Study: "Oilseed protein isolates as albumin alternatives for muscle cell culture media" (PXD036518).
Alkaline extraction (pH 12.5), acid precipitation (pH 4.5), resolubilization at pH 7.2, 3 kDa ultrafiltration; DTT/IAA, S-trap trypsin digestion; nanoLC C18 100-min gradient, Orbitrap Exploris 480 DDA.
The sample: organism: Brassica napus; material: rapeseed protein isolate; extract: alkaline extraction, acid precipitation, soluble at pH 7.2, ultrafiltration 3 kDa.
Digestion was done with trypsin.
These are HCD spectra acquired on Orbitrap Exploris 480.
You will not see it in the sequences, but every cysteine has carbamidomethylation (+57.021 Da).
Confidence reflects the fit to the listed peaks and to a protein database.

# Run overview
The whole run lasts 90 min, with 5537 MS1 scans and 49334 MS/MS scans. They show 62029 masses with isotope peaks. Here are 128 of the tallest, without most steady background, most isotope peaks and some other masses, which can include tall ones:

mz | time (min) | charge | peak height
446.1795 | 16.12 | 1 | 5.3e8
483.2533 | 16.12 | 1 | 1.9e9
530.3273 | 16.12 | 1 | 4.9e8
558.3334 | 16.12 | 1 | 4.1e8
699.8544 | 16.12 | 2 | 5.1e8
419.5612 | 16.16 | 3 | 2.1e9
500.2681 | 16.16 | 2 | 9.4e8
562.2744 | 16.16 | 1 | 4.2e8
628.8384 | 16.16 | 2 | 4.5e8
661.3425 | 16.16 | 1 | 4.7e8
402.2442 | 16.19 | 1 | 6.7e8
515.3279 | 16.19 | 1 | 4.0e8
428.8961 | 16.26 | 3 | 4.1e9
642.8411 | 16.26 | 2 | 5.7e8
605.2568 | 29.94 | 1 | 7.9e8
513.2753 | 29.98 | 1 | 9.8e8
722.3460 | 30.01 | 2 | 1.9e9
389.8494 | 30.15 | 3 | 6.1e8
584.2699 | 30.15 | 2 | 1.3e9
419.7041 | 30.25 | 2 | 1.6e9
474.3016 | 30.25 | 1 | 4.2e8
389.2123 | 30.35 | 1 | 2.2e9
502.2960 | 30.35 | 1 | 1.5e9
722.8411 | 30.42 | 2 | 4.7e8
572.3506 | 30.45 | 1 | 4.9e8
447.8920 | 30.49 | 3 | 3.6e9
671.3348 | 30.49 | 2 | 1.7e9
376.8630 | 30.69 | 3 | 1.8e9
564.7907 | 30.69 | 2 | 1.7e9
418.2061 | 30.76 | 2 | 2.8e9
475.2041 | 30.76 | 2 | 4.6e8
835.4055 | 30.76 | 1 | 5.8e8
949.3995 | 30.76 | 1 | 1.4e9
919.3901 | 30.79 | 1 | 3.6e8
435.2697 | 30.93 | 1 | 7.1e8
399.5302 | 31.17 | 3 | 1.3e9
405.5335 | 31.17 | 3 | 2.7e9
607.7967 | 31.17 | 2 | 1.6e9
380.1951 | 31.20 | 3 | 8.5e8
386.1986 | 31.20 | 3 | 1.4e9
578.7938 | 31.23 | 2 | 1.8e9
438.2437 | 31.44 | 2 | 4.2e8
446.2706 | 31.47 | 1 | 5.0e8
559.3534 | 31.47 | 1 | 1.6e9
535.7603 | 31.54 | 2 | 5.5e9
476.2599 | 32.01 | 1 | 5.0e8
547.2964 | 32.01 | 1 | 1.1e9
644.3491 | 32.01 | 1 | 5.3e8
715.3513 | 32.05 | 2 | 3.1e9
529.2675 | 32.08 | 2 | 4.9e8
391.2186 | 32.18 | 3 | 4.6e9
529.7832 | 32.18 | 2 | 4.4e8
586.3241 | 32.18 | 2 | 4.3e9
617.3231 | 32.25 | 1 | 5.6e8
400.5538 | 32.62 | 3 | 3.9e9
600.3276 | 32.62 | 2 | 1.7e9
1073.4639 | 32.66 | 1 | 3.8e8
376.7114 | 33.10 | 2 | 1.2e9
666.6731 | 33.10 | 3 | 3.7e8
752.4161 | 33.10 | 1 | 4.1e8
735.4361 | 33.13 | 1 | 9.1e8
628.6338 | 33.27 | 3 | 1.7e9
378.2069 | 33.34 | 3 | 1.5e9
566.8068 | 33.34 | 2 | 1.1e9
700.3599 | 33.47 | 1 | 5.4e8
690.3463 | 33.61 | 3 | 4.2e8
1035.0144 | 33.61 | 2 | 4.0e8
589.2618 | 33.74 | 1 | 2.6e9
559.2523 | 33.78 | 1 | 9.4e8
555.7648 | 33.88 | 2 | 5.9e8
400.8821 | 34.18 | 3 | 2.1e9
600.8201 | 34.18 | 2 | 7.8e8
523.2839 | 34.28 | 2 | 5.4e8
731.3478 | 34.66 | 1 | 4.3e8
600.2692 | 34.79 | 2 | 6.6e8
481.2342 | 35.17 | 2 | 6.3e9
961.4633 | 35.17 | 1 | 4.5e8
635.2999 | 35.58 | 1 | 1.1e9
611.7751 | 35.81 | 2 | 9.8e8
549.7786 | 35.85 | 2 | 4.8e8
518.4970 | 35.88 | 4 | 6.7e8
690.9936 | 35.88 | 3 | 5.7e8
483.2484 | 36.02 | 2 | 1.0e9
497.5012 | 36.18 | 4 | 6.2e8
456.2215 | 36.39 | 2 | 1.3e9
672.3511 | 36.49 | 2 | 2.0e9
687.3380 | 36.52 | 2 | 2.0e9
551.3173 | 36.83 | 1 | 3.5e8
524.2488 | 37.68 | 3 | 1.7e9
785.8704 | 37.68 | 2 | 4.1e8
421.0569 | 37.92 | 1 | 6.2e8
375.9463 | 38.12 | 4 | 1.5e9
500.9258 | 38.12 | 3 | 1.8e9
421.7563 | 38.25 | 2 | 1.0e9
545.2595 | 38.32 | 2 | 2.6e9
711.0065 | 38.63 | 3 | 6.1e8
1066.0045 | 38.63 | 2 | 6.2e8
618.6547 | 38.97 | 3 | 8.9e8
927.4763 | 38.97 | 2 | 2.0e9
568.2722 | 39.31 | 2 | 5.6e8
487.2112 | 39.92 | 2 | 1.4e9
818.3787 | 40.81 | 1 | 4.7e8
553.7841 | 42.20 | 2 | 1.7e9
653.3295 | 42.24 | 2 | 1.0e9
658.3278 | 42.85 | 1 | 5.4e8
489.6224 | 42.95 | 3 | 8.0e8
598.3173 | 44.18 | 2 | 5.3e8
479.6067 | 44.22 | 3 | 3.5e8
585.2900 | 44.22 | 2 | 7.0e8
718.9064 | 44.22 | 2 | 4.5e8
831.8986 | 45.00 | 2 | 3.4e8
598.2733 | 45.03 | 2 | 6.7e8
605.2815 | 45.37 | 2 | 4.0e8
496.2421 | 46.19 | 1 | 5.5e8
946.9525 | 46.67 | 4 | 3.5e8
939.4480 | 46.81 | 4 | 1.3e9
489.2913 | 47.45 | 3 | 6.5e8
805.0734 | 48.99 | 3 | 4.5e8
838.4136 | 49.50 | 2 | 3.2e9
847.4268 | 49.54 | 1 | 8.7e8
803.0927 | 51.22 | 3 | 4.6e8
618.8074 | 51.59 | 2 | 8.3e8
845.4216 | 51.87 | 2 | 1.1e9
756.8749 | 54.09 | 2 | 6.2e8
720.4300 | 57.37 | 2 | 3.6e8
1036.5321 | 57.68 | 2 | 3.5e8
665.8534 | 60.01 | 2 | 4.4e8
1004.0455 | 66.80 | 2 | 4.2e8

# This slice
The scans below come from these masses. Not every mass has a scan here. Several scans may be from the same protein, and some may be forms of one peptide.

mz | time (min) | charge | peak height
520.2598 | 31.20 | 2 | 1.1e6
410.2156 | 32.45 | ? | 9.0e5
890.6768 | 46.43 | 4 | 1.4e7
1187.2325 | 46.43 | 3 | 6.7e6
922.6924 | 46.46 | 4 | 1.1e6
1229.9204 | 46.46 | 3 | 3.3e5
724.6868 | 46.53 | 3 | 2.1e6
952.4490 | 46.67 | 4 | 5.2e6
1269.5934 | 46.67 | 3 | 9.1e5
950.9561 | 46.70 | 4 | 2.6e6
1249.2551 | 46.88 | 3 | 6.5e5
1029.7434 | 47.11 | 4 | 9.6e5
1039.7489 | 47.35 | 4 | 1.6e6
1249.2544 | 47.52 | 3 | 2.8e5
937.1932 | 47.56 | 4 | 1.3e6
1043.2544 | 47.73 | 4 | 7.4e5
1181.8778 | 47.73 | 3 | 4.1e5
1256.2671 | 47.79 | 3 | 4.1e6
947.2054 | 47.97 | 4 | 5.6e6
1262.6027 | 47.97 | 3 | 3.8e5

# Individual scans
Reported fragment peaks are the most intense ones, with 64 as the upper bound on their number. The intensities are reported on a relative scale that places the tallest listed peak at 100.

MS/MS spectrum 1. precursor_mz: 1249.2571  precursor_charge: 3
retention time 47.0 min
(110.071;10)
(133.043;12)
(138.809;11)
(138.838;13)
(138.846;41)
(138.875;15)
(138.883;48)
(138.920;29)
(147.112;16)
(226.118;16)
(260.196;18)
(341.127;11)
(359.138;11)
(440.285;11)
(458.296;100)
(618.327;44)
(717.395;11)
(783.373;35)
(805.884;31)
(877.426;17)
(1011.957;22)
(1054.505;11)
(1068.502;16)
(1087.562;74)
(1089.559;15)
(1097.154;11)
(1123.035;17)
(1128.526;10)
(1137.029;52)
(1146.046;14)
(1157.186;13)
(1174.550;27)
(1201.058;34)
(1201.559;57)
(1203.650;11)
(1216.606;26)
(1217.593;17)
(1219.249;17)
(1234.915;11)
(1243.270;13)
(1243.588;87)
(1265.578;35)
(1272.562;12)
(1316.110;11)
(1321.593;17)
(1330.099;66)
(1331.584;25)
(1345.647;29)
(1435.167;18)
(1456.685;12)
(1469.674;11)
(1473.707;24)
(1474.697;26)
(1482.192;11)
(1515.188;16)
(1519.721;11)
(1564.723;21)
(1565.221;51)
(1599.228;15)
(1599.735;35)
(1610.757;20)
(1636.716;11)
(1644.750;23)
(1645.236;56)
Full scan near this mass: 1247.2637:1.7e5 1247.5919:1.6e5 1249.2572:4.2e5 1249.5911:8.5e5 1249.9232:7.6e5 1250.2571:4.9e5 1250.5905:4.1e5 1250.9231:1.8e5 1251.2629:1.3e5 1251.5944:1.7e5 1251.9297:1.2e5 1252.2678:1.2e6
Suggested sequence: SQ[+0.9840]GPQQRPPLLQQCCNELHQEEPLCVCPTLK, probability 0.45; or SQGPQ[+0.9840]QRPPLLQQCCNELHQEEPLCVCPTLK, probability 0.20; or SQGPQQ[+0.9840]RPPLLQQCCNELHQEEPLCVCPTLK, probability 0.20
Protein: a variant or close relative of Napin (NAP1, P17333)
Fragment assignments (top candidate): 147.11 (y1 +K), 260.20 (y2 +L), 458.30 (y4 +PT), 618.33 (y5 +C), 717.40 (y6 +V), 877.43 (y7 +C), 1087.56 (y9 +PL), 1216.61 (y10 +E), 1345.65 (y11 +E), 1473.71 (y12 +Q), 1610.76 (y13 +H), 805.88 (y13^2+), 1482.19 (y24^2+), 783.37 (b7), 1203.65 (b11), 1011.96 (b17^2+), 1068.50 (b18^2+ +L), 1137.03 (b19^2+ +H), 1201.06 (b20^2+ +Q), 1265.58 (b21^2+ +E), 1330.10 (b22^2+ +E), 1435.17 (b24^2+ +PL), 1515.19 (b25^2+ +C), 1564.72 (b26^2+ +V), 440.29 (y4-H2O), 1456.69 (y12-NH3), 1128.53 (b19-NH3^2+), 1321.59 (b22-NH3^2+), 1243.59 (prec-NH3^3+), 226.12 (int PQ), 341.13 (int CPT-H2O), 359.14 (int CPT), 110.07 (imm H), 133.04 (imm C(cam)), 1201.56 (b20^2+ 13C), 1565.22 (b26^2+ 13C)

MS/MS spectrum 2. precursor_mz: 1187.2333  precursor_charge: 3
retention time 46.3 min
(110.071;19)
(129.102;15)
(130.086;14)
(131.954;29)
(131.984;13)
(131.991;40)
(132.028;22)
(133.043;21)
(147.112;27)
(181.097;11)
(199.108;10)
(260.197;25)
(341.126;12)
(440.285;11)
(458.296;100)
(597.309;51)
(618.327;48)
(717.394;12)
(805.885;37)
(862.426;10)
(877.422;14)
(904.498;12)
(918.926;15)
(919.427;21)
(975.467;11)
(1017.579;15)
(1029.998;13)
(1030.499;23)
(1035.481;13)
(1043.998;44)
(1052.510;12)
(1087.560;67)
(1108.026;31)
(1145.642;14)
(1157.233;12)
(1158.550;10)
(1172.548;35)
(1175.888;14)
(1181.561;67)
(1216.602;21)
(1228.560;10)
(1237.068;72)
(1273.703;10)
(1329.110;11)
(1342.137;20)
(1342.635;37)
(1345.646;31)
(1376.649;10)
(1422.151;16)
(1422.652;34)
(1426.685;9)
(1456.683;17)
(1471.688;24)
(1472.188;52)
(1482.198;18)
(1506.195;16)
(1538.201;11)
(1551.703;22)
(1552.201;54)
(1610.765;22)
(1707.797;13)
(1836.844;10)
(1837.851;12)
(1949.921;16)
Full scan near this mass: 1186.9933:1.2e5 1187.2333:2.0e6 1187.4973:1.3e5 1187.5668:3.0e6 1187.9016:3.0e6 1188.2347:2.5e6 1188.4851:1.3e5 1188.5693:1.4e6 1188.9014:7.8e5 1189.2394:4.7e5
Suggested sequence: SPQQRPPLLQQCCNELHQEEPLCVCPTLK, probability 0.99
Protein: a variant or close relative of Napin (NAP1, P17333)
Fragment assignments: 147.11 (y1 +K), 260.20 (y2 +L), 458.30 (y4 +PT), 618.33 (y5 +C), 717.39 (y6 +V), 877.42 (y7 +C), 1087.56 (y9 +PL), 1216.60 (y10 +E), 1345.65 (y11 +E), 1610.77 (y13 +HQ), 805.89 (y13^2+), 862.43 (y14^2+ +L), 1482.20 (y24^2+), 597.31 (b5), 904.50 (b8 +PPL), 1017.58 (b9 +L), 1145.64 (b10 +Q), 1273.70 (b11 +Q), 1707.80 (b14 +CCN), 1836.84 (b15 +E), 918.93 (b15^2+), 1949.92 (b16 +L), 975.47 (b16^2+), 1044.00 (b17^2+ +H), 1108.03 (b18^2+ +Q), 1172.55 (b19^2+ +E), 1237.07 (b20^2+ +E), 1342.14 (b22^2+ +PL), 1422.15 (b23^2+ +C), 1471.69 (b24^2+ +V), 1551.70 (b25^2+ +C), 129.10 (y1-H2O), 130.09 (y1-NH3), 440.29 (y4-H2O), 1456.68 (y12-NH3), 1035.48 (b17-NH3^2+), 1228.56 (b20-NH3^2+), 1181.56 (prec-NH3^3+), 181.10 (int PT-H2O), 199.11 (int PT), 110.07 (imm H), 133.04 (imm C(cam)), 919.43 (b15^2+ 13C), 1342.64 (b22^2+ 13C), 1422.65 (b23^2+ 13C), 1472.19 (b24^2+ 13C), 1552.20 (b25^2+ 13C), 1837.85 (b15 13C)

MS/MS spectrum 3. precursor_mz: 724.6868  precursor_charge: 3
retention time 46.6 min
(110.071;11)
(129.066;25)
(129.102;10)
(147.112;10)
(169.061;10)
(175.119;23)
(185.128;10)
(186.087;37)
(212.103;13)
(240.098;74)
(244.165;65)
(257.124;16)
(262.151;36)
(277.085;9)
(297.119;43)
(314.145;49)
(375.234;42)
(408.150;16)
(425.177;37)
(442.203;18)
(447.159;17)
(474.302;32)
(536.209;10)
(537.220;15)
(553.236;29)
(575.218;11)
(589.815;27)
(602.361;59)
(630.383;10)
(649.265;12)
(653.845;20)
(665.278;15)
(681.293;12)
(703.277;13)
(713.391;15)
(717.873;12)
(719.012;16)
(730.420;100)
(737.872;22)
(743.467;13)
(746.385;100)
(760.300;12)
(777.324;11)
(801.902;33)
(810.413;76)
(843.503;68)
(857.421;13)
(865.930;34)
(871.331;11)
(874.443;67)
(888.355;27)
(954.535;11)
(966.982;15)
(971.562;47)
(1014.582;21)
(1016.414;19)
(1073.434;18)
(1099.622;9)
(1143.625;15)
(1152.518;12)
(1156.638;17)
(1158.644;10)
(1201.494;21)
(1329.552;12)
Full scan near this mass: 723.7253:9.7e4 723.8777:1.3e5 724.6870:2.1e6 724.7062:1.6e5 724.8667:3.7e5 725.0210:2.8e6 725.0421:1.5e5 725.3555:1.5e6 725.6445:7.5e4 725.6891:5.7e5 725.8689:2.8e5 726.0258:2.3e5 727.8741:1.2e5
Suggested sequence: QQGQQGQQGQQM[+15.9949]QQVVSRI, probability 0.80
Protein: a variant or close relative of Napin (NAP1, P17333), if the peptide is right
Fragment assignments: 375.23 (y3 +SRI), 474.30 (y4 +V), 801.90 (y14^2+), 865.93 (y15^2+ +Q), 257.12 (b2 +QQ), 314.15 (b3 +G), 442.20 (b4 +Q), 857.42 (y15-NH3^2+), 240.10 (b2-NH3), 297.12 (b3-NH3), 425.18 (b4-NH3), 553.24 (b5-NH3), 719.01 (prec-NH3^3+)

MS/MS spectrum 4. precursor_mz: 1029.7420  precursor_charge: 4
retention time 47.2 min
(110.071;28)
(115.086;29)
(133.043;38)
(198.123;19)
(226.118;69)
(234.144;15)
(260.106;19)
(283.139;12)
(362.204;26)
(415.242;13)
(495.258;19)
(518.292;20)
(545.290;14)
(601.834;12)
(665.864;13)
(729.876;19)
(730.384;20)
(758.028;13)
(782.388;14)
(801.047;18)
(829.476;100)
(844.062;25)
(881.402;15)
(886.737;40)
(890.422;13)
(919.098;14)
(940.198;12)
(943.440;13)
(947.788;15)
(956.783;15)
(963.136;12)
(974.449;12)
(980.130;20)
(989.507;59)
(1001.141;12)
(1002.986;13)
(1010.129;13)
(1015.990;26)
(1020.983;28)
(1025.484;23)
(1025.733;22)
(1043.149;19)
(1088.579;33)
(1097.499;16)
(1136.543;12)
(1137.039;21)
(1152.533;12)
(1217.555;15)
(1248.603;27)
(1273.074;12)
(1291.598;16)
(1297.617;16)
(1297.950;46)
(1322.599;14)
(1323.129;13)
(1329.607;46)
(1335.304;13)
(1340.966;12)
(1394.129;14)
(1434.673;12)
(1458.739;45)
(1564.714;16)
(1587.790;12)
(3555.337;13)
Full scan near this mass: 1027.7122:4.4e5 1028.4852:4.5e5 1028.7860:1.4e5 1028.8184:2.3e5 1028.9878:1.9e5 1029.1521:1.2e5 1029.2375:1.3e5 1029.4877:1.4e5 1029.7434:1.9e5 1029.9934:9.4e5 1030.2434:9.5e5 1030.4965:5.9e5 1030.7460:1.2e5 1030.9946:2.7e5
Suggested sequence: SQGPQQRPPLLQQCCNELHQEEPLCVCPTLK[+27.9949]GASK, probability 0.40
Protein: a variant or close relative of Napin (NAP1, P17333), if the peptide is right
Fragment assignments: 234.14 (y2 +SK), 362.20 (y4 +GA), 518.29 (y5 +K[+27.9949]), 829.48 (y8 +PTL), 415.24 (y8^2+), 989.51 (y9 +C), 495.26 (y9^2+), 1088.58 (y10 +V), 1248.60 (y11 +C), 1458.74 (y13 +PL), 729.88 (y13^2+), 1587.79 (y14 +E), 782.39 (b7), 545.29 (b10^2+ +PPL), 601.83 (b11^2+ +L), 665.86 (b12^2+ +Q), 1136.54 (b19^2+), 758.03 (b19^3+), 1329.61 (b22^2+ +QEE), 886.74 (b22^3+), 919.10 (b23^3+ +P), 1434.67 (b24^2+ +L), 956.78 (b24^3+), 1010.13 (b25^3+ +C), 1043.15 (b26^3+ +V), 881.40 (b15-NH3^2+), 1025.48 (prec-NH3^4+), 198.12 (int PQ-CO), 226.12 (int PQ), 260.11 (int CV), 283.14 (int QGP), 110.07 (imm H), 133.04 (imm C(cam)), 730.38 (y13^2+ 13C), 1025.73 (prec-NH3^4+ 13C), 1137.04 (b19^2+ 13C)

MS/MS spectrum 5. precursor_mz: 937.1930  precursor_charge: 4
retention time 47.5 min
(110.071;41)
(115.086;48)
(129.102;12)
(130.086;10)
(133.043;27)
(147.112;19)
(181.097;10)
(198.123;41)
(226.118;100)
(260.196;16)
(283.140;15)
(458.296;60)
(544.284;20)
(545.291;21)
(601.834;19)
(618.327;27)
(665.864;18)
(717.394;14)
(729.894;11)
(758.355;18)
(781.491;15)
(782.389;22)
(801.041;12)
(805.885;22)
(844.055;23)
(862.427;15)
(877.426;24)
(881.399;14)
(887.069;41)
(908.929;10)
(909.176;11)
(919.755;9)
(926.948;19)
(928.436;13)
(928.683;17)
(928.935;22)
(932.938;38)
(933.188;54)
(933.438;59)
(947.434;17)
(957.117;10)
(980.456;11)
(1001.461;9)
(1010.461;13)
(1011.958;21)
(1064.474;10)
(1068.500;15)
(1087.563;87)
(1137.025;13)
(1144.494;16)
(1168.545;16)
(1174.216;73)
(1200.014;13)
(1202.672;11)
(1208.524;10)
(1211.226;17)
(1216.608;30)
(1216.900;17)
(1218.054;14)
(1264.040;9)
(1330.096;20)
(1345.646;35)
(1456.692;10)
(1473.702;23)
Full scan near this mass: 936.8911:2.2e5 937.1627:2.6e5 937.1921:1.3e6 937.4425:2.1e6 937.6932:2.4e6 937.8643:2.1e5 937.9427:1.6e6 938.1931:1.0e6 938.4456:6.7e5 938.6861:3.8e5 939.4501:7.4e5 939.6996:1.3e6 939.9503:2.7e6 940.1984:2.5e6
Suggested sequence: SQGPQQRPPLLQQCCN[+0.9840]ELHQEEPLCVCPTLK, probability 0.99
Protein: a variant or close relative of Napin (NAP1, P17333)
Fragment assignments: 147.11 (y1 +K), 260.20 (y2 +L), 458.30 (y4 +PT), 618.33 (y5 +C), 717.39 (y6 +V), 877.43 (y7 +C), 1087.56 (y9 +PL), 544.28 (y9^2+), 1216.61 (y10 +E), 1345.65 (y11 +E), 1473.70 (y12 +Q), 805.89 (y13^2+ +H), 862.43 (y14^2+ +L), 926.95 (y15^2+ +E), 1064.47 (y17^2+ +CN[+0.9840]), 1144.49 (y18^2+ +C), 1208.52 (y19^2+ +Q), 782.39 (b7), 545.29 (b10^2+ +PPL), 1202.67 (b11 +L), 601.83 (b11^2+), 665.86 (b12^2+ +Q), 729.89 (b13^2+ +Q), 947.43 (b16^2+ +CCN[+0.9840]), 1011.96 (b17^2+ +E), 1068.50 (b18^2+ +L), 1137.03 (b19^2+ +H), 758.36 (b19^3+), 801.04 (b20^3+ +Q), 844.06 (b21^3+ +E), 1330.10 (b22^2+ +E), 887.07 (b22^3+), 957.12 (b24^3+ +PL), 1010.46 (b25^3+ +C), 129.10 (y1-H2O), 130.09 (y1-NH3), 1200.01 (y19-NH3^2+), 1264.04 (y20-NH3^2+), 932.94 (prec-NH3^4+), 198.12 (int PQ-CO), 226.12 (int PQ), 283.14 (int QGP), 110.07 (imm H), 133.04 (imm C(cam)), 933.19 (prec-NH3^4+ 13C), 933.44 (prec-NH3^4+ 13C2)

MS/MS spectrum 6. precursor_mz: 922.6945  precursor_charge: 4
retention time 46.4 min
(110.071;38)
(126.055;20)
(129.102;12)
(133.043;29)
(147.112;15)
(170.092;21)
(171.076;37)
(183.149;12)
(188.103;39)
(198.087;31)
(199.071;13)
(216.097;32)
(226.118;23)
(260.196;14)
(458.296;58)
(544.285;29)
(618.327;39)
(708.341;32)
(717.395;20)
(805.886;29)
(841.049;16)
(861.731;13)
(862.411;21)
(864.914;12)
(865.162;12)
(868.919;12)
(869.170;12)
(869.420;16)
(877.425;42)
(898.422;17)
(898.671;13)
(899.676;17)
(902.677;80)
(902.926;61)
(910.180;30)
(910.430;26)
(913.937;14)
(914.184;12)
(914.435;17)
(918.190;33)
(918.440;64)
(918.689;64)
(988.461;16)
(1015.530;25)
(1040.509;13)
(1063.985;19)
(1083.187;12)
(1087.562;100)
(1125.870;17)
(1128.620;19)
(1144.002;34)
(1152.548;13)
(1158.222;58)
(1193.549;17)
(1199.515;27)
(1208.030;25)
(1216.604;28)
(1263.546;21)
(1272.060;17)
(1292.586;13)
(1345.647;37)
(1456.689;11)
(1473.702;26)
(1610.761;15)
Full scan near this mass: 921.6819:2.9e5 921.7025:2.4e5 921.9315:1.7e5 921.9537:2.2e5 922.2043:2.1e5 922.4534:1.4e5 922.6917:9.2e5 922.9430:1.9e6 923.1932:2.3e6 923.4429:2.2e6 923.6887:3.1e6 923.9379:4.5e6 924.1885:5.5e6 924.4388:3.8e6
Relative to scan 2, this peptide measures about 128.07 Da heavier. Shared peaks include scan 2's y5, y6, y7, y9, y10, y11, y13 and y13^2+.
Suggested sequence: QSPQQRPPLLQQCCNELHQEEPLCVCPTLK, probability 0.99
Protein: a variant or close relative of Napin (NAP1, P17333)
Fragment assignments: 147.11 (y1 +K), 260.20 (y2 +L), 458.30 (y4 +PT), 618.33 (y5 +C), 717.40 (y6 +V), 877.43 (y7 +C), 1087.56 (y9 +PL), 544.29 (y9^2+), 1216.60 (y10 +E), 1345.65 (y11 +E), 1473.70 (y12 +Q), 1610.76 (y13 +H), 805.89 (y13^2+), 1063.99 (y17^2+), 1144.00 (y18^2+ +C), 1208.03 (y19^2+ +Q), 1272.06 (y20^2+ +Q), 988.46 (y24^3+), 1040.51 (y25^3+ +R), 1083.19 (y26^3+ +Q), 1125.87 (y27^3+ +Q), 1158.22 (y28^3+ +P), 868.92 (y28^4+), 216.10 (b2 +QS), 918.44 (b15^2+), 129.10 (y1-H2O), 1456.69 (y12-NH3), 1199.52 (y19-NH3^2+), 1263.55 (y20-NH3^2+), 198.09 (b2-H2O), 199.07 (b2-NH3), 708.34 (b6-NH3), 1015.53 (b9-NH3), 1128.62 (b10-NH3), 1292.59 (b21-NH3^2+), 188.10 (a2), 918.19 (prec-H2O^4+), 226.12 (int PQ), 110.07 (imm H), 133.04 (imm C(cam)), 869.17 (y28^4+ 13C), 869.42 (y28^4+ 13C2)

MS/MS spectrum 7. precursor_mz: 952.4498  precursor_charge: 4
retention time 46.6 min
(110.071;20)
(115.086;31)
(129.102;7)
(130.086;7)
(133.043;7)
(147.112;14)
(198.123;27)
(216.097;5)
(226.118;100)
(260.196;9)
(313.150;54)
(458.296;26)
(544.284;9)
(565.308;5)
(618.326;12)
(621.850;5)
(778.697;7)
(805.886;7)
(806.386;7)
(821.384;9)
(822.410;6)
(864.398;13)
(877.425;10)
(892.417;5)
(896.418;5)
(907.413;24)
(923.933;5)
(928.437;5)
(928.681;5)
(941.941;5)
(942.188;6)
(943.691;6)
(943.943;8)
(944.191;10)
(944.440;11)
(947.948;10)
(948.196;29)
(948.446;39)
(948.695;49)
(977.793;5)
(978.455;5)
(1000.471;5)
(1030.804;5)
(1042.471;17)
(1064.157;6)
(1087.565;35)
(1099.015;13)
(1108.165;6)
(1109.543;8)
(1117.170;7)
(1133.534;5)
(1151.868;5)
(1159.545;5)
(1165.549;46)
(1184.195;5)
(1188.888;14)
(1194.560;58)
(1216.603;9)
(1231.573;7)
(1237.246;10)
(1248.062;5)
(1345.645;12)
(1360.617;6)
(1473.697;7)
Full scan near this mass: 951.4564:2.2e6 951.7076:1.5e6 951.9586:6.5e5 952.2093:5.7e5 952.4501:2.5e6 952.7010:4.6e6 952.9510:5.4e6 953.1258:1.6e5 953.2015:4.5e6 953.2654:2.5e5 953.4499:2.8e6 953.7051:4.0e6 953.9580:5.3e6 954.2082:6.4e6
Against scan 6, this peptide measures about 119.02 Da heavier. Recurring here: that scan's y5, y7, y9, y9^2+, y10, y11, y12 and y13^2+. Moved by the same mass, divided by the ion's charge: scan 6's y27^3+ to 1165.55 (y28^3+ here).
Suggested sequence: PQSPQQRPPLLQQCCNELHQEEPLCVCPTLK plus a sodium ion in place of a proton (+21.982 Da), site not determined, probability 0.90
Protein: a variant or close relative of Napin (NAP1, P17333)
Fragment assignments: 147.11 (y1 +K), 260.20 (y2 +L), 458.30 (y4 +PT), 618.33 (y5 +C), 877.43 (y7 +CV), 1087.57 (y9 +PL), 544.28 (y9^2+), 1216.60 (y10 +E), 1345.65 (y11 +E), 1473.70 (y12 +Q), 805.89 (y13^2+ +H), 1165.55 (y28^3+), 1194.56 (y29^3+ +S), 1237.25 (y30^3+ +Q), 226.12 (b2 +PQ), 313.15 (b3 +S), 565.31 (b10^2+), 621.85 (b11^2+ +L), 1042.47 (b17^2+), 1099.02 (b18^2+ +L), 778.70 (b19^3+ +H), 1231.57 (b20^2+ +Q), 821.38 (b20^3+), 864.40 (b21^3+ +E), 1360.62 (b22^2+ +E), 907.41 (b22^3+), 1030.80 (b25^3+ +PLC), 1117.17 (b27^3+ +VC), 129.10 (y1-H2O), 130.09 (y1-NH3), 198.12 (a2), 947.95 (prec-H2O^4+), 948.20 (prec-NH3^4+), 216.10 (int QS), 110.07 (imm H), 133.04 (imm C(cam)), 806.39 (y13^2+ 13C), 948.45 (prec-NH3^4+ 13C), 948.70 (prec-NH3^4+ 13C2)

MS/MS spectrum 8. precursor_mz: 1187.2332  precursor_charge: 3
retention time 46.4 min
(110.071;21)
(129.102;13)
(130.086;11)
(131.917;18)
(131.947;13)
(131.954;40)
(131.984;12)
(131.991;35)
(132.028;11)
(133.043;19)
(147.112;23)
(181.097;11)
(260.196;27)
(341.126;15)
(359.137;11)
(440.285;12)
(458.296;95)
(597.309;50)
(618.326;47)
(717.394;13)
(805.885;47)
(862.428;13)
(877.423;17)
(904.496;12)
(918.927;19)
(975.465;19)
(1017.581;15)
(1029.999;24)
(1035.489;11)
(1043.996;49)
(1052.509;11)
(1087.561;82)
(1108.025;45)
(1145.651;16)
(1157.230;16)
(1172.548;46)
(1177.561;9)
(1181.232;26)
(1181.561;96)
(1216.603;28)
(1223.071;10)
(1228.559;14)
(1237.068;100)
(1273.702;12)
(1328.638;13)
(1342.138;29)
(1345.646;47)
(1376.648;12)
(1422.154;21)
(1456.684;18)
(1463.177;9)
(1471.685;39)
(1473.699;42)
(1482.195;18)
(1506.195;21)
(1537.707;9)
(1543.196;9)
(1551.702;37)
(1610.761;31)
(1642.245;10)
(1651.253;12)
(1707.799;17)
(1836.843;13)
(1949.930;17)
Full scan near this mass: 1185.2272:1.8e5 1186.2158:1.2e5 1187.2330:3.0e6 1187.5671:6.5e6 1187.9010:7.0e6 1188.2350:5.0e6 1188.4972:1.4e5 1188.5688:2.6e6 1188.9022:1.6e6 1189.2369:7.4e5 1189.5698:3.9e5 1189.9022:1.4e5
The same precursor as scan 2 and at about the same time. Shared peaks include that scan's y7, y9, y10, y11, y13, y13^2+, y14^2+ and y24^2+.
Suggested sequence: SPQQRPPLLQQCCNELHQEEPLCVCPTLK, probability 0.99
Protein: a variant or close relative of Napin (NAP1, P17333)
Fragment assignments: 147.11 (y1 +K), 260.20 (y2 +L), 458.30 (y4 +PT), 618.33 (y5 +C), 717.39 (y6 +V), 877.42 (y7 +C), 1087.56 (y9 +PL), 1216.60 (y10 +E), 1345.65 (y11 +E), 1473.70 (y12 +Q), 1610.76 (y13 +H), 805.89 (y13^2+), 862.43 (y14^2+ +L), 1482.20 (y24^2+), 597.31 (b5), 904.50 (b8 +PPL), 1017.58 (b9 +L), 1273.70 (b11 +QQ), 1707.80 (b14 +CCN), 1836.84 (b15 +E), 918.93 (b15^2+), 1949.93 (b16 +L), 975.47 (b16^2+), 1044.00 (b17^2+ +H), 1108.03 (b18^2+ +Q), 1172.55 (b19^2+ +E), 1237.07 (b20^2+ +E), 1342.14 (b22^2+ +PL), 1422.15 (b23^2+ +C), 1471.69 (b24^2+ +V), 1551.70 (b25^2+ +C), 129.10 (y1-H2O), 130.09 (y1-NH3), 440.29 (y4-H2O), 1456.68 (y12-NH3), 1035.49 (b17-NH3^2+), 1228.56 (b20-NH3^2+), 1463.18 (b24-NH3^2+), 1543.20 (b25-NH3^2+), 1642.25 (b27-NH3^2+), 1181.23 (prec-H2O^3+), 1181.56 (prec-NH3^3+), 341.13 (int CPT-H2O), 359.14 (int CPT), 110.07 (imm H), 133.04 (imm C(cam))

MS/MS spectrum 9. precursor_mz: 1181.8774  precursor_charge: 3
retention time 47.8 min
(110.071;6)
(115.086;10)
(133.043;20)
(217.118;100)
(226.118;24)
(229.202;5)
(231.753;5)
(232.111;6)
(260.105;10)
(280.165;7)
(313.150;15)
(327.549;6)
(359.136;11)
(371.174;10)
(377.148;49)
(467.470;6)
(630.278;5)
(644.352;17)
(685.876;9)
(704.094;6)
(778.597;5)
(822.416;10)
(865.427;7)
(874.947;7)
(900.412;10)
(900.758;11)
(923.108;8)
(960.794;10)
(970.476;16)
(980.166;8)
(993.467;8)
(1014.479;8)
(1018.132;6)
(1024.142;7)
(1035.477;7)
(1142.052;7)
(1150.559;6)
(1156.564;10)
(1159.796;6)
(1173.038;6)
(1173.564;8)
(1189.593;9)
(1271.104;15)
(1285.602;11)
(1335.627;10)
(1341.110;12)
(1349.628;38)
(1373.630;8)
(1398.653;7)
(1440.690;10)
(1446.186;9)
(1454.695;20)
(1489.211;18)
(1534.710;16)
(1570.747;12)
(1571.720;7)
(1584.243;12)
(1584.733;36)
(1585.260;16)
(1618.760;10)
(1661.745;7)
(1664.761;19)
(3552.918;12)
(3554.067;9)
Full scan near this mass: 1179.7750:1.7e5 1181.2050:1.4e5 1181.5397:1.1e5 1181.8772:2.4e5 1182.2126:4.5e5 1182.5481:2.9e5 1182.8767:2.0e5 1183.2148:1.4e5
Suggested sequence: PQSPQQRPPLLQQCCNELHQEEPLCVCPT, probability 0.90
Protein: a variant or close relative of Napin (NAP1, P17333)
Fragment assignments: 217.12 (y2 +PT), 377.15 (y3 +C), 226.12 (b2 +PQ), 313.15 (b3 +S), 822.42 (b7), 685.88 (b12^2+), 1156.56 (b19^2+), 1349.63 (b22^2+ +QEE), 1454.70 (b24^2+ +PL), 1534.71 (b25^2+ +C), 1584.24 (b26^2+ +V), 359.14 (y3-H2O), 1341.11 (b22-NH3^2+), 1446.19 (b24-NH3^2+), 232.11 (int CV-CO), 260.11 (int CV), 371.17 (int PLC), 110.07 (imm H), 133.04 (imm C(cam)), 1584.73 (b26^2+ 13C)

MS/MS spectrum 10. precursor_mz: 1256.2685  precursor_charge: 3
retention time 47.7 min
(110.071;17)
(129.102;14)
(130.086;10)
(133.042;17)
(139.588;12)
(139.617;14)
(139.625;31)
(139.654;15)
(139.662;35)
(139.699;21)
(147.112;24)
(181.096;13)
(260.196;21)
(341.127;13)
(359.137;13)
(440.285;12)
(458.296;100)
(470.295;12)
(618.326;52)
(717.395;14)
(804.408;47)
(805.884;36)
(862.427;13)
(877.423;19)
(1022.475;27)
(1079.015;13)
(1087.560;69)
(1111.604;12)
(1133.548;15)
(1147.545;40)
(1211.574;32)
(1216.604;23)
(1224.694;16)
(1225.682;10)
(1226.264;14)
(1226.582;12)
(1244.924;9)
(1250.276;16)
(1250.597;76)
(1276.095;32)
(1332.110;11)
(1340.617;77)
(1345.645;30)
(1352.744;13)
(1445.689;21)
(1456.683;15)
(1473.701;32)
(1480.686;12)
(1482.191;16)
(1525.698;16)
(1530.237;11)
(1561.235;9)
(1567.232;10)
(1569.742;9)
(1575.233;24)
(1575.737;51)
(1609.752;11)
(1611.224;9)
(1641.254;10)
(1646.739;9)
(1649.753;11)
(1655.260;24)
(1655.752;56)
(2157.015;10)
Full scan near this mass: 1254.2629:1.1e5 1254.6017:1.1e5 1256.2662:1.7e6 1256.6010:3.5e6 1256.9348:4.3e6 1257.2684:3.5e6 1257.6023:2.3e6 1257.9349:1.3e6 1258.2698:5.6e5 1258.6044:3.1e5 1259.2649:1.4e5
Against scan 7, the neutral mass is about 39.99 Da lighter. Shared peaks include scan 7's y4, y5, y7, y9, y10, y11, y12 and y13^2+. Moved by the same mass, divided by the ion's charge: that scan's b17^2+ to 1022.48, b18^2+ to 1079.02, b20^2+ to 1211.57, b22^2+ to 1340.62.
Suggested sequence: PQS[-18.0106]PQQRPPLLQQCCNELHQEEPLCVCPTLK, probability 0.80
Protein: a variant or close relative of Napin (NAP1, P17333), if the peptide is right
Fragment assignments: 147.11 (y1 +K), 260.20 (y2 +L), 458.30 (y4 +PT), 618.33 (y5 +C), 717.40 (y6 +V), 877.42 (y7 +C), 1087.56 (y9 +PL), 1216.60 (y10 +E), 1345.65 (y11 +E), 1473.70 (y12 +Q), 805.88 (y13^2+ +H), 862.43 (y14^2+ +L), 1482.19 (y24^2+), 804.41 (b7), 1111.60 (b10 +PPL), 1352.74 (b12 +LQ), 1022.48 (b17^2+), 2157.02 (b18 +L), 1079.02 (b18^2+), 1147.55 (b19^2+ +H), 1211.57 (b20^2+ +Q), 1276.10 (b21^2+ +E), 1340.62 (b22^2+ +E), 1445.69 (b24^2+ +PL), 1525.70 (b25^2+ +C), 1575.23 (b26^2+ +V), 1655.26 (b27^2+ +C), 129.10 (y1-H2O), 130.09 (y1-NH3), 440.29 (y4-H2O), 1456.68 (y12-NH3), 1332.11 (b22-NH3^2+), 1646.74 (b27-NH3^2+), 1250.60 (prec-NH3^3+), 341.13 (int CPT-H2O), 359.14 (int CPT), 110.07 (imm H), 133.04 (imm C(cam)), 1575.74 (b26^2+ 13C), 1655.75 (b27^2+ 13C)

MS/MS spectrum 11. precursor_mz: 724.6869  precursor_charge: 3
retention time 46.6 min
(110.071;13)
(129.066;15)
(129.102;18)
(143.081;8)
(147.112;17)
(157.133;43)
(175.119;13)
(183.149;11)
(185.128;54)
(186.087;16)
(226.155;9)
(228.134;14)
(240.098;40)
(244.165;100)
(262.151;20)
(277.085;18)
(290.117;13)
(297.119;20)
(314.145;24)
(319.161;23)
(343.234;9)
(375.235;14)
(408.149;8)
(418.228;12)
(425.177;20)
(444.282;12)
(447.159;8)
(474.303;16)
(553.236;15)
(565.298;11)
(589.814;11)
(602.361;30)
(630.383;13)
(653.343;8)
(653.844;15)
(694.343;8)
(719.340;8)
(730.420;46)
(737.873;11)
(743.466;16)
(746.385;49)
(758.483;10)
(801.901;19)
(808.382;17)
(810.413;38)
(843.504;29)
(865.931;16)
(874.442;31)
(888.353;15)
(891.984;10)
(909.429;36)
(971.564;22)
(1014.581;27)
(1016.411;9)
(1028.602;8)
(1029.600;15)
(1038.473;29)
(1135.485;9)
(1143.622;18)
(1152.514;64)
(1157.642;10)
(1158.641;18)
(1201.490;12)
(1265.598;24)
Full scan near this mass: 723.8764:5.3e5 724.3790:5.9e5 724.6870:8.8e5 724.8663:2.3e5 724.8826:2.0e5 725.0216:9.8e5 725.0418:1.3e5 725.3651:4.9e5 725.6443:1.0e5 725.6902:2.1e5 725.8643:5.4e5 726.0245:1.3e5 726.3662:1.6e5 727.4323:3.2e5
Suggested sequence: QQGQQGQQGQQM[+15.9949]QQVVSRI, probability 0.75
Protein: a variant or close relative of Napin (NAP1, P17333), if the peptide is right
Fragment assignments: 375.24 (y3 +SRI), 474.30 (y4 +V), 801.90 (y14^2+), 865.93 (y15^2+ +Q), 314.15 (b3 +QQG), 240.10 (b2-NH3), 297.12 (b3-NH3), 425.18 (b4-NH3), 553.24 (b5-NH3)

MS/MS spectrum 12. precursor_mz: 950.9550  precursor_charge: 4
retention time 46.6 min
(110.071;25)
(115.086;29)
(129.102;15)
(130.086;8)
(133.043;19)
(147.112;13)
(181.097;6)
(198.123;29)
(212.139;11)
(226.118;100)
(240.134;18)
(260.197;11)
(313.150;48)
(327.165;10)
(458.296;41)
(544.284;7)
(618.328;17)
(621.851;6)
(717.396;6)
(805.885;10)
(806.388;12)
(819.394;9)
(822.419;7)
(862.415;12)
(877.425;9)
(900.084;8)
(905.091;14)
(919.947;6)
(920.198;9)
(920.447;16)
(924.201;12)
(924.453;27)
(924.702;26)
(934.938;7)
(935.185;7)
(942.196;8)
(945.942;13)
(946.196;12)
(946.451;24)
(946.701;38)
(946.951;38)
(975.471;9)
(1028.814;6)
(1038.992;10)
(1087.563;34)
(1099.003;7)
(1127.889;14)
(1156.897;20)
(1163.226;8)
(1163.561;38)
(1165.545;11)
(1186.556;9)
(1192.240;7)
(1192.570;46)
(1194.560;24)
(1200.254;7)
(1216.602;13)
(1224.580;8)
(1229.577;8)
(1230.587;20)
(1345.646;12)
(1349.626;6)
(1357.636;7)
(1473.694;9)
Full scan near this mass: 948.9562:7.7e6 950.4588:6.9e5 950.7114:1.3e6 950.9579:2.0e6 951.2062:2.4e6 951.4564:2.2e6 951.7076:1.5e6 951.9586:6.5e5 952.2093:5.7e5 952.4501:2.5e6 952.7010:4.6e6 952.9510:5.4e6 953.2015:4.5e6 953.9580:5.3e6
Suggested sequence: unassigned

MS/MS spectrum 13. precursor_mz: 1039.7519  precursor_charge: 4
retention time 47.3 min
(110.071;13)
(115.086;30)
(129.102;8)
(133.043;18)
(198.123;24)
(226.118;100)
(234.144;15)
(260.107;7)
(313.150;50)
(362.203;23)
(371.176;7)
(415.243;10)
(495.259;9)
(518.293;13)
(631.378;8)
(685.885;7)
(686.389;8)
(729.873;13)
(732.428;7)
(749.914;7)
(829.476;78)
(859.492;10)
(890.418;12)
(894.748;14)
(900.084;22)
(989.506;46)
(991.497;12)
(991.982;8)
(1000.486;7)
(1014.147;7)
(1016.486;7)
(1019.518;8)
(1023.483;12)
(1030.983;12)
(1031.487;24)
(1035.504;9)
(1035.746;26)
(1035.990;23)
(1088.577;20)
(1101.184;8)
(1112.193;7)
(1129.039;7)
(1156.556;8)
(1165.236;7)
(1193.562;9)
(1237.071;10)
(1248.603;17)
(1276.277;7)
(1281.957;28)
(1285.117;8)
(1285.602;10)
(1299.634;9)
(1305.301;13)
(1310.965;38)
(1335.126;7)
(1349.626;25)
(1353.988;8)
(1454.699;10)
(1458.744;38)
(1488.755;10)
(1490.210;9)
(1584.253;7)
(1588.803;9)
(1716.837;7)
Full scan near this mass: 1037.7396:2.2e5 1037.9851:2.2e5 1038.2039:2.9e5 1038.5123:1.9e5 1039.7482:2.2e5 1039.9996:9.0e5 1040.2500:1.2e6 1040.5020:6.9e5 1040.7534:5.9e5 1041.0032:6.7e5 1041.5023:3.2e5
Against scan 9, this peptide measures about 612.37 Da heavier. Shared peaks include that scan's b2, b3, b12^2+, b19^2+, b22^2+, b24^2+ and b26^2+. Shifted by that mass: scan 9's y2 to 829.48 (y8 here), y3 to 989.51 (y9 here).
Suggested sequence: PQSPQQRPPLLQQCCNELHQEEPLCVCPTLK[+27.9949]GASK, probability 0.90
Protein: a variant or close relative of Napin (NAP1, P17333)
Fragment assignments: 234.14 (y2 +SK), 362.20 (y4 +GA), 518.29 (y5 +K[+27.9949]), 631.38 (y6 +L), 732.43 (y7 +T), 829.48 (y8 +P), 415.24 (y8^2+), 989.51 (y9 +C), 495.26 (y9^2+), 1088.58 (y10 +V), 1248.60 (y11 +C), 1458.74 (y13 +PL), 729.87 (y13^2+), 1716.84 (y15 +EE), 991.50 (y17^2+ +HQ), 1112.19 (y28^3+), 1281.96 (y32^3+), 1310.97 (y33^3+ +S), 226.12 (b2 +PQ), 313.15 (b3 +S), 685.89 (b12^2+), 749.91 (b13^2+ +Q), 1031.49 (b17^2+), 1156.56 (b19^2+ +LH), 1285.12 (b21^2+ +QE), 1349.63 (b22^2+ +E), 900.08 (b22^3+), 1454.70 (b24^2+ +PL), 1023.48 (b25^3+ +C), 1584.25 (b26^2+ +V), 129.10 (y1-H2O), 198.12 (a2), 1035.50 (prec-NH3^4+), 260.11 (int CV), 371.18 (int PLC), 110.07 (imm H), 133.04 (imm C(cam)), 686.39 (b12^2+ 13C), 1035.75 (prec-NH3^4+ 13C), 1035.99 (prec-NH3^4+ 13C2)

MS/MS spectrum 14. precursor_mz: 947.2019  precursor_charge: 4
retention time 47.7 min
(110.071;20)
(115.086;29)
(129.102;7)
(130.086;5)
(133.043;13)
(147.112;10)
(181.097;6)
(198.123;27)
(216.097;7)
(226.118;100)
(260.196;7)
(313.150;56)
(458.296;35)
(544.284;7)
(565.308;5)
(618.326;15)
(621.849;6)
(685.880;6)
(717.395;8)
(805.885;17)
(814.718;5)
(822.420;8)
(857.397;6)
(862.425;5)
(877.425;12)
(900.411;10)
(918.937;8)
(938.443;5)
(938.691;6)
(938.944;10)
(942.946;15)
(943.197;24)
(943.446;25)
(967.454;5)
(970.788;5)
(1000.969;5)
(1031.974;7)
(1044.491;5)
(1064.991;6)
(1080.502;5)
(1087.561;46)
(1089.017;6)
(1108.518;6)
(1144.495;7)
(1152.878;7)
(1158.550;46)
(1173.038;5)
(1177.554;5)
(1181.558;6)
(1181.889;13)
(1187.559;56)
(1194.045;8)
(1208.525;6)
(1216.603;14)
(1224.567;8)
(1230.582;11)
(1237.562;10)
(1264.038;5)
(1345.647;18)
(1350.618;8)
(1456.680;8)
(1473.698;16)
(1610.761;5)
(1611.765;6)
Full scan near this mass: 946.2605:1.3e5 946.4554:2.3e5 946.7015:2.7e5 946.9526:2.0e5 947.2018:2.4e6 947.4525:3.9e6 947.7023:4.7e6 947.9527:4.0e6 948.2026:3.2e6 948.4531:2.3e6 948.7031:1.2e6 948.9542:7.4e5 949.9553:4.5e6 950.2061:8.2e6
Compared with scan 7, the neutral mass is about 20.99 Da lighter. Recurring here: that scan's y5, y7, y9, y9^2+, y10, y11, y12 and y13^2+. Shifted by that mass, divided by the ion's charge: scan 7's b17^2+ to 1031.97, b21^3+ to 857.40, b22^3+ to 900.41, y28^3+ to 1158.55, y29^3+ to 1187.56.
Suggested sequence: PQSPQQRPPLLQQCCN[+0.9840]ELHQEEPLCVCPTLK, probability 0.90; or PQSPQQRPPLLQQ[+0.9840]CCNELHQEEPLCVCPTLK, probability 0.05
Protein: a variant or close relative of Napin (NAP1, P17333)
Fragment assignments (top candidate): 147.11 (y1 +K), 260.20 (y2 +L), 458.30 (y4 +PT), 618.33 (y5 +C), 717.40 (y6 +V), 877.43 (y7 +C), 1087.56 (y9 +PL), 544.28 (y9^2+), 1216.60 (y10 +E), 1345.65 (y11 +E), 1473.70 (y12 +Q), 1610.76 (y13 +H), 805.89 (y13^2+), 862.43 (y14^2+ +L), 1144.50 (y18^2+), 1208.53 (y19^2+ +Q), 1158.55 (y28^3+), 1187.56 (y29^3+ +S), 226.12 (b2 +PQ), 313.15 (b3 +S), 822.42 (b7), 565.31 (b10^2+ +PPL), 621.85 (b11^2+ +L), 685.88 (b12^2+ +Q), 967.45 (b16^2+), 1031.97 (b17^2+ +E), 857.40 (b21^3+), 900.41 (b22^3+ +E), 129.10 (y1-H2O), 130.09 (y1-NH3), 1456.68 (y12-NH3), 1264.04 (y20-NH3^2+), 198.12 (a2), 942.95 (prec-NH3^4+), 216.10 (int QS), 110.07 (imm H), 133.04 (imm C(cam)), 943.20 (prec-NH3^4+ 13C), 943.45 (prec-NH3^4+ 13C2), 1611.77 (y13 13C)

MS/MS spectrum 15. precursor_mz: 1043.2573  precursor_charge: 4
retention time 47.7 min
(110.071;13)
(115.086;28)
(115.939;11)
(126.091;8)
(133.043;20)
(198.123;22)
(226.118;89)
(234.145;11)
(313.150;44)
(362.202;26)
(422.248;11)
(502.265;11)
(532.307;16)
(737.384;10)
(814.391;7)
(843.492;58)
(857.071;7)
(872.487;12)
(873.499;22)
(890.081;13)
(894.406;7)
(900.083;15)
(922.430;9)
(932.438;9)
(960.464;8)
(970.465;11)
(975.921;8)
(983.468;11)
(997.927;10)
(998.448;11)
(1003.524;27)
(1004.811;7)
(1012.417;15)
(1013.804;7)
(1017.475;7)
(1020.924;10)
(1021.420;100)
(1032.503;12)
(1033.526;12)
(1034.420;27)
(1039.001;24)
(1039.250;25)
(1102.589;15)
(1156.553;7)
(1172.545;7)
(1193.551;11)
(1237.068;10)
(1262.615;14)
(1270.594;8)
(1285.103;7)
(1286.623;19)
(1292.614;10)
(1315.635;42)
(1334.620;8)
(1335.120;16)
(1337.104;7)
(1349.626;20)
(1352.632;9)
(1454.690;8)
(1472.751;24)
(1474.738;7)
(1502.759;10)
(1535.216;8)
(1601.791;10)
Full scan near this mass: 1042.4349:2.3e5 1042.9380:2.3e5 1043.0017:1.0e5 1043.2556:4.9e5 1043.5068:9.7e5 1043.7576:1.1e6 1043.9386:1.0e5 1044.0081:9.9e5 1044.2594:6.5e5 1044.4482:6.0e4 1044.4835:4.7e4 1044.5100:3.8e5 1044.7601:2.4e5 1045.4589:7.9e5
Suggested sequence: PQSPQQRPPLLQQCCNELHQEEPLCVCPTLK[+42.0106]GASK, probability 0.40
Protein: a variant or close relative of Napin (NAP1, P17333), if the peptide is right
Fragment assignments: 234.15 (y2 +SK), 362.20 (y4 +GA), 532.31 (y5 +K[+42.0106]), 843.49 (y8 +PTL), 422.25 (y8^2+), 1003.52 (y9 +C), 502.27 (y9^2+), 1102.59 (y10 +V), 1262.62 (y11 +C), 1472.75 (y13 +PL), 1601.79 (y14 +E), 1286.62 (y32^3+), 1315.64 (y33^3+ +S), 226.12 (b2 +PQ), 313.15 (b3 +S), 1156.55 (b19^2+), 1285.10 (b21^2+ +QE), 857.07 (b21^3+), 1349.63 (b22^2+ +E), 900.08 (b22^3+), 932.44 (b23^3+ +P), 1454.69 (b24^2+ +L), 198.12 (a2), 1039.00 (prec-NH3^4+), 110.07 (imm H), 126.09 (imm K(ac)-NH3), 133.04 (imm C(cam)), 1039.25 (prec-NH3^4+ 13C)

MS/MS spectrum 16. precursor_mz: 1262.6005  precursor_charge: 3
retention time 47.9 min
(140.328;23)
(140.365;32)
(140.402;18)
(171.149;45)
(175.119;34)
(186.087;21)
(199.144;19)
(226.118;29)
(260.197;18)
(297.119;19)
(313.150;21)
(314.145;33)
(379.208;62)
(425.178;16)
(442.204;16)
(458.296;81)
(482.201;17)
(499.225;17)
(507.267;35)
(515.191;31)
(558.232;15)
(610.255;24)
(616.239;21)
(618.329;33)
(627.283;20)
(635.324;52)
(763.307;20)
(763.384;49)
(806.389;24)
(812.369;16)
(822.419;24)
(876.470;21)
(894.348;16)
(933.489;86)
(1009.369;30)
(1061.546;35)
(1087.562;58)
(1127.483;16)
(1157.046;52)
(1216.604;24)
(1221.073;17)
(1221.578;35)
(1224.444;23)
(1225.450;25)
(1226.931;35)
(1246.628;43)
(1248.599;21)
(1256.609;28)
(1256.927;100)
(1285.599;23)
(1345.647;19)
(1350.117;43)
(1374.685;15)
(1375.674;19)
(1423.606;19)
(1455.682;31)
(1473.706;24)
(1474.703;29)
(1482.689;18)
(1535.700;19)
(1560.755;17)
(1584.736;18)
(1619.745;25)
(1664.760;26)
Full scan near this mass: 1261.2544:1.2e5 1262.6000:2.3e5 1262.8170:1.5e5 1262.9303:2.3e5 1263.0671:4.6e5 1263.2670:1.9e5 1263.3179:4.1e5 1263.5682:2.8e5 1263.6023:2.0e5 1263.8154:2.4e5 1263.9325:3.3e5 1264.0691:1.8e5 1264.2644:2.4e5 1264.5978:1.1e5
Suggested sequence: PQSPQQRPPLLQQCCN[+0.9840]ELHQEEPLCVCPTLK, probability 0.40; or PQSPQQRPPLLQ[+0.9840]QCCNELHQEEPLCVCPTLK, probability 0.20; or PQSPQQRPPLLQQ[+0.9840]CCNELHQEEPLCVCPTLK, probability 0.15
Protein: a variant or close relative of Napin (NAP1, P17333), if the peptide is right
Fragment assignments (top candidate): 260.20 (y2 +LK), 458.30 (y4 +PT), 618.33 (y5 +C), 1087.56 (y9), 1216.60 (y10 +E), 1345.65 (y11 +E), 1473.71 (y12 +Q), 1482.69 (y24^2+), 226.12 (b2 +PQ), 313.15 (b3 +S), 822.42 (b7), 1157.05 (b19^2+), 1221.07 (b20^2+ +Q), 1285.60 (b21^2+ +E), 1350.12 (b22^2+ +E), 1584.74 (b26^2+), 1664.76 (b27^2+ +C), 1256.93 (prec-NH3^3+), 379.21 (int LHQ), 1221.58 (b20^2+ 13C), 1474.70 (y12 13C)

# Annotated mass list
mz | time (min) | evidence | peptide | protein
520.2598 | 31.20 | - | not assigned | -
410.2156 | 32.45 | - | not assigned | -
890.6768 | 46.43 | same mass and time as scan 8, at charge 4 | SPQQRPPLLQQCCNELHQEEPLCVCPTLK | a variant or close relative of NAP1
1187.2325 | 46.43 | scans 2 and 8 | SPQQRPPLLQQCCNELHQEEPLCVCPTLK | a variant or close relative of NAP1
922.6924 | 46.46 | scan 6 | QSPQQRPPLLQQCCNELHQEEPLCVCPTLK | a variant or close relative of NAP1
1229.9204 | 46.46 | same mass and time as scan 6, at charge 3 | QSPQQRPPLLQQCCNELHQEEPLCVCPTLK | a variant or close relative of NAP1
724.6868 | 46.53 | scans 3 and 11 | QQGQQGQQGQQM[+15.9949]QQVVSRI (uncertain) | a variant or close relative of NAP1, if the peptide is right
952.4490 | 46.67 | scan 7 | PQSPQQRPPLLQQCCNELHQEEPLCVCPTLK and a sodium ion in place of a proton (+21.982 Da), position not fixed by the fragments | a variant or close relative of NAP1
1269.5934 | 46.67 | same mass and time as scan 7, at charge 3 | PQSPQQRPPLLQQCCNELHQEEPLCVCPTLK plus a sodium ion in place of a proton (+21.982 Da), site not determined | a variant or close relative of NAP1
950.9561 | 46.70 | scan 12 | not assigned | -
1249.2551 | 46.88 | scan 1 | SQ[+0.9840]GPQQRPPLLQQCCNELHQEEPLCVCPTLK (site uncertain) | a variant or close relative of NAP1
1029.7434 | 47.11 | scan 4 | SQGPQQRPPLLQQCCNELHQEEPLCVCPTLK[+27.9949]GASK (only a guess) | a variant or close relative of NAP1, if the peptide is right
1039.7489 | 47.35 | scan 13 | PQSPQQRPPLLQQCCNELHQEEPLCVCPTLK[+27.9949]GASK | a variant or close relative of NAP1
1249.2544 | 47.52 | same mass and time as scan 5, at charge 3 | SQGPQQRPPLLQQCCN[+0.9840]ELHQEEPLCVCPTLK | a variant or close relative of NAP1
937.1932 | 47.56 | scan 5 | SQGPQQRPPLLQQCCN[+0.9840]ELHQEEPLCVCPTLK | a variant or close relative of NAP1
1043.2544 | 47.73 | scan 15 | PQSPQQRPPLLQQCCNELHQEEPLCVCPTLK[+42.0106]GASK (only a guess) | a variant or close relative of NAP1, if the peptide is right
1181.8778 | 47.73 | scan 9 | PQSPQQRPPLLQQCCNELHQEEPLCVCPT | a variant or close relative of NAP1
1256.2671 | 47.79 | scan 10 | PQS[-18.0106]PQQRPPLLQQCCNELHQEEPLCVCPTLK (uncertain) | a variant or close relative of NAP1, if the peptide is right
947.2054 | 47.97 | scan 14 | PQSPQQRPPLLQQCCN[+0.9840]ELHQEEPLCVCPTLK (site uncertain) | a variant or close relative of NAP1
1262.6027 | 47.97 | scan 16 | PQSPQQRPPLLQQCCN[+0.9840]ELHQEEPLCVCPTLK (only a guess) | a variant or close relative of NAP1, if the peptide is right

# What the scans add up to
- Scans 1, 2, 5, 6, 7, 8, 9, 13 and 14: 6 peptides of Napin (NAP1, P17333) or of its close relatives. Scans 3, 4, 10, 11, 15 and 16 may belong here too.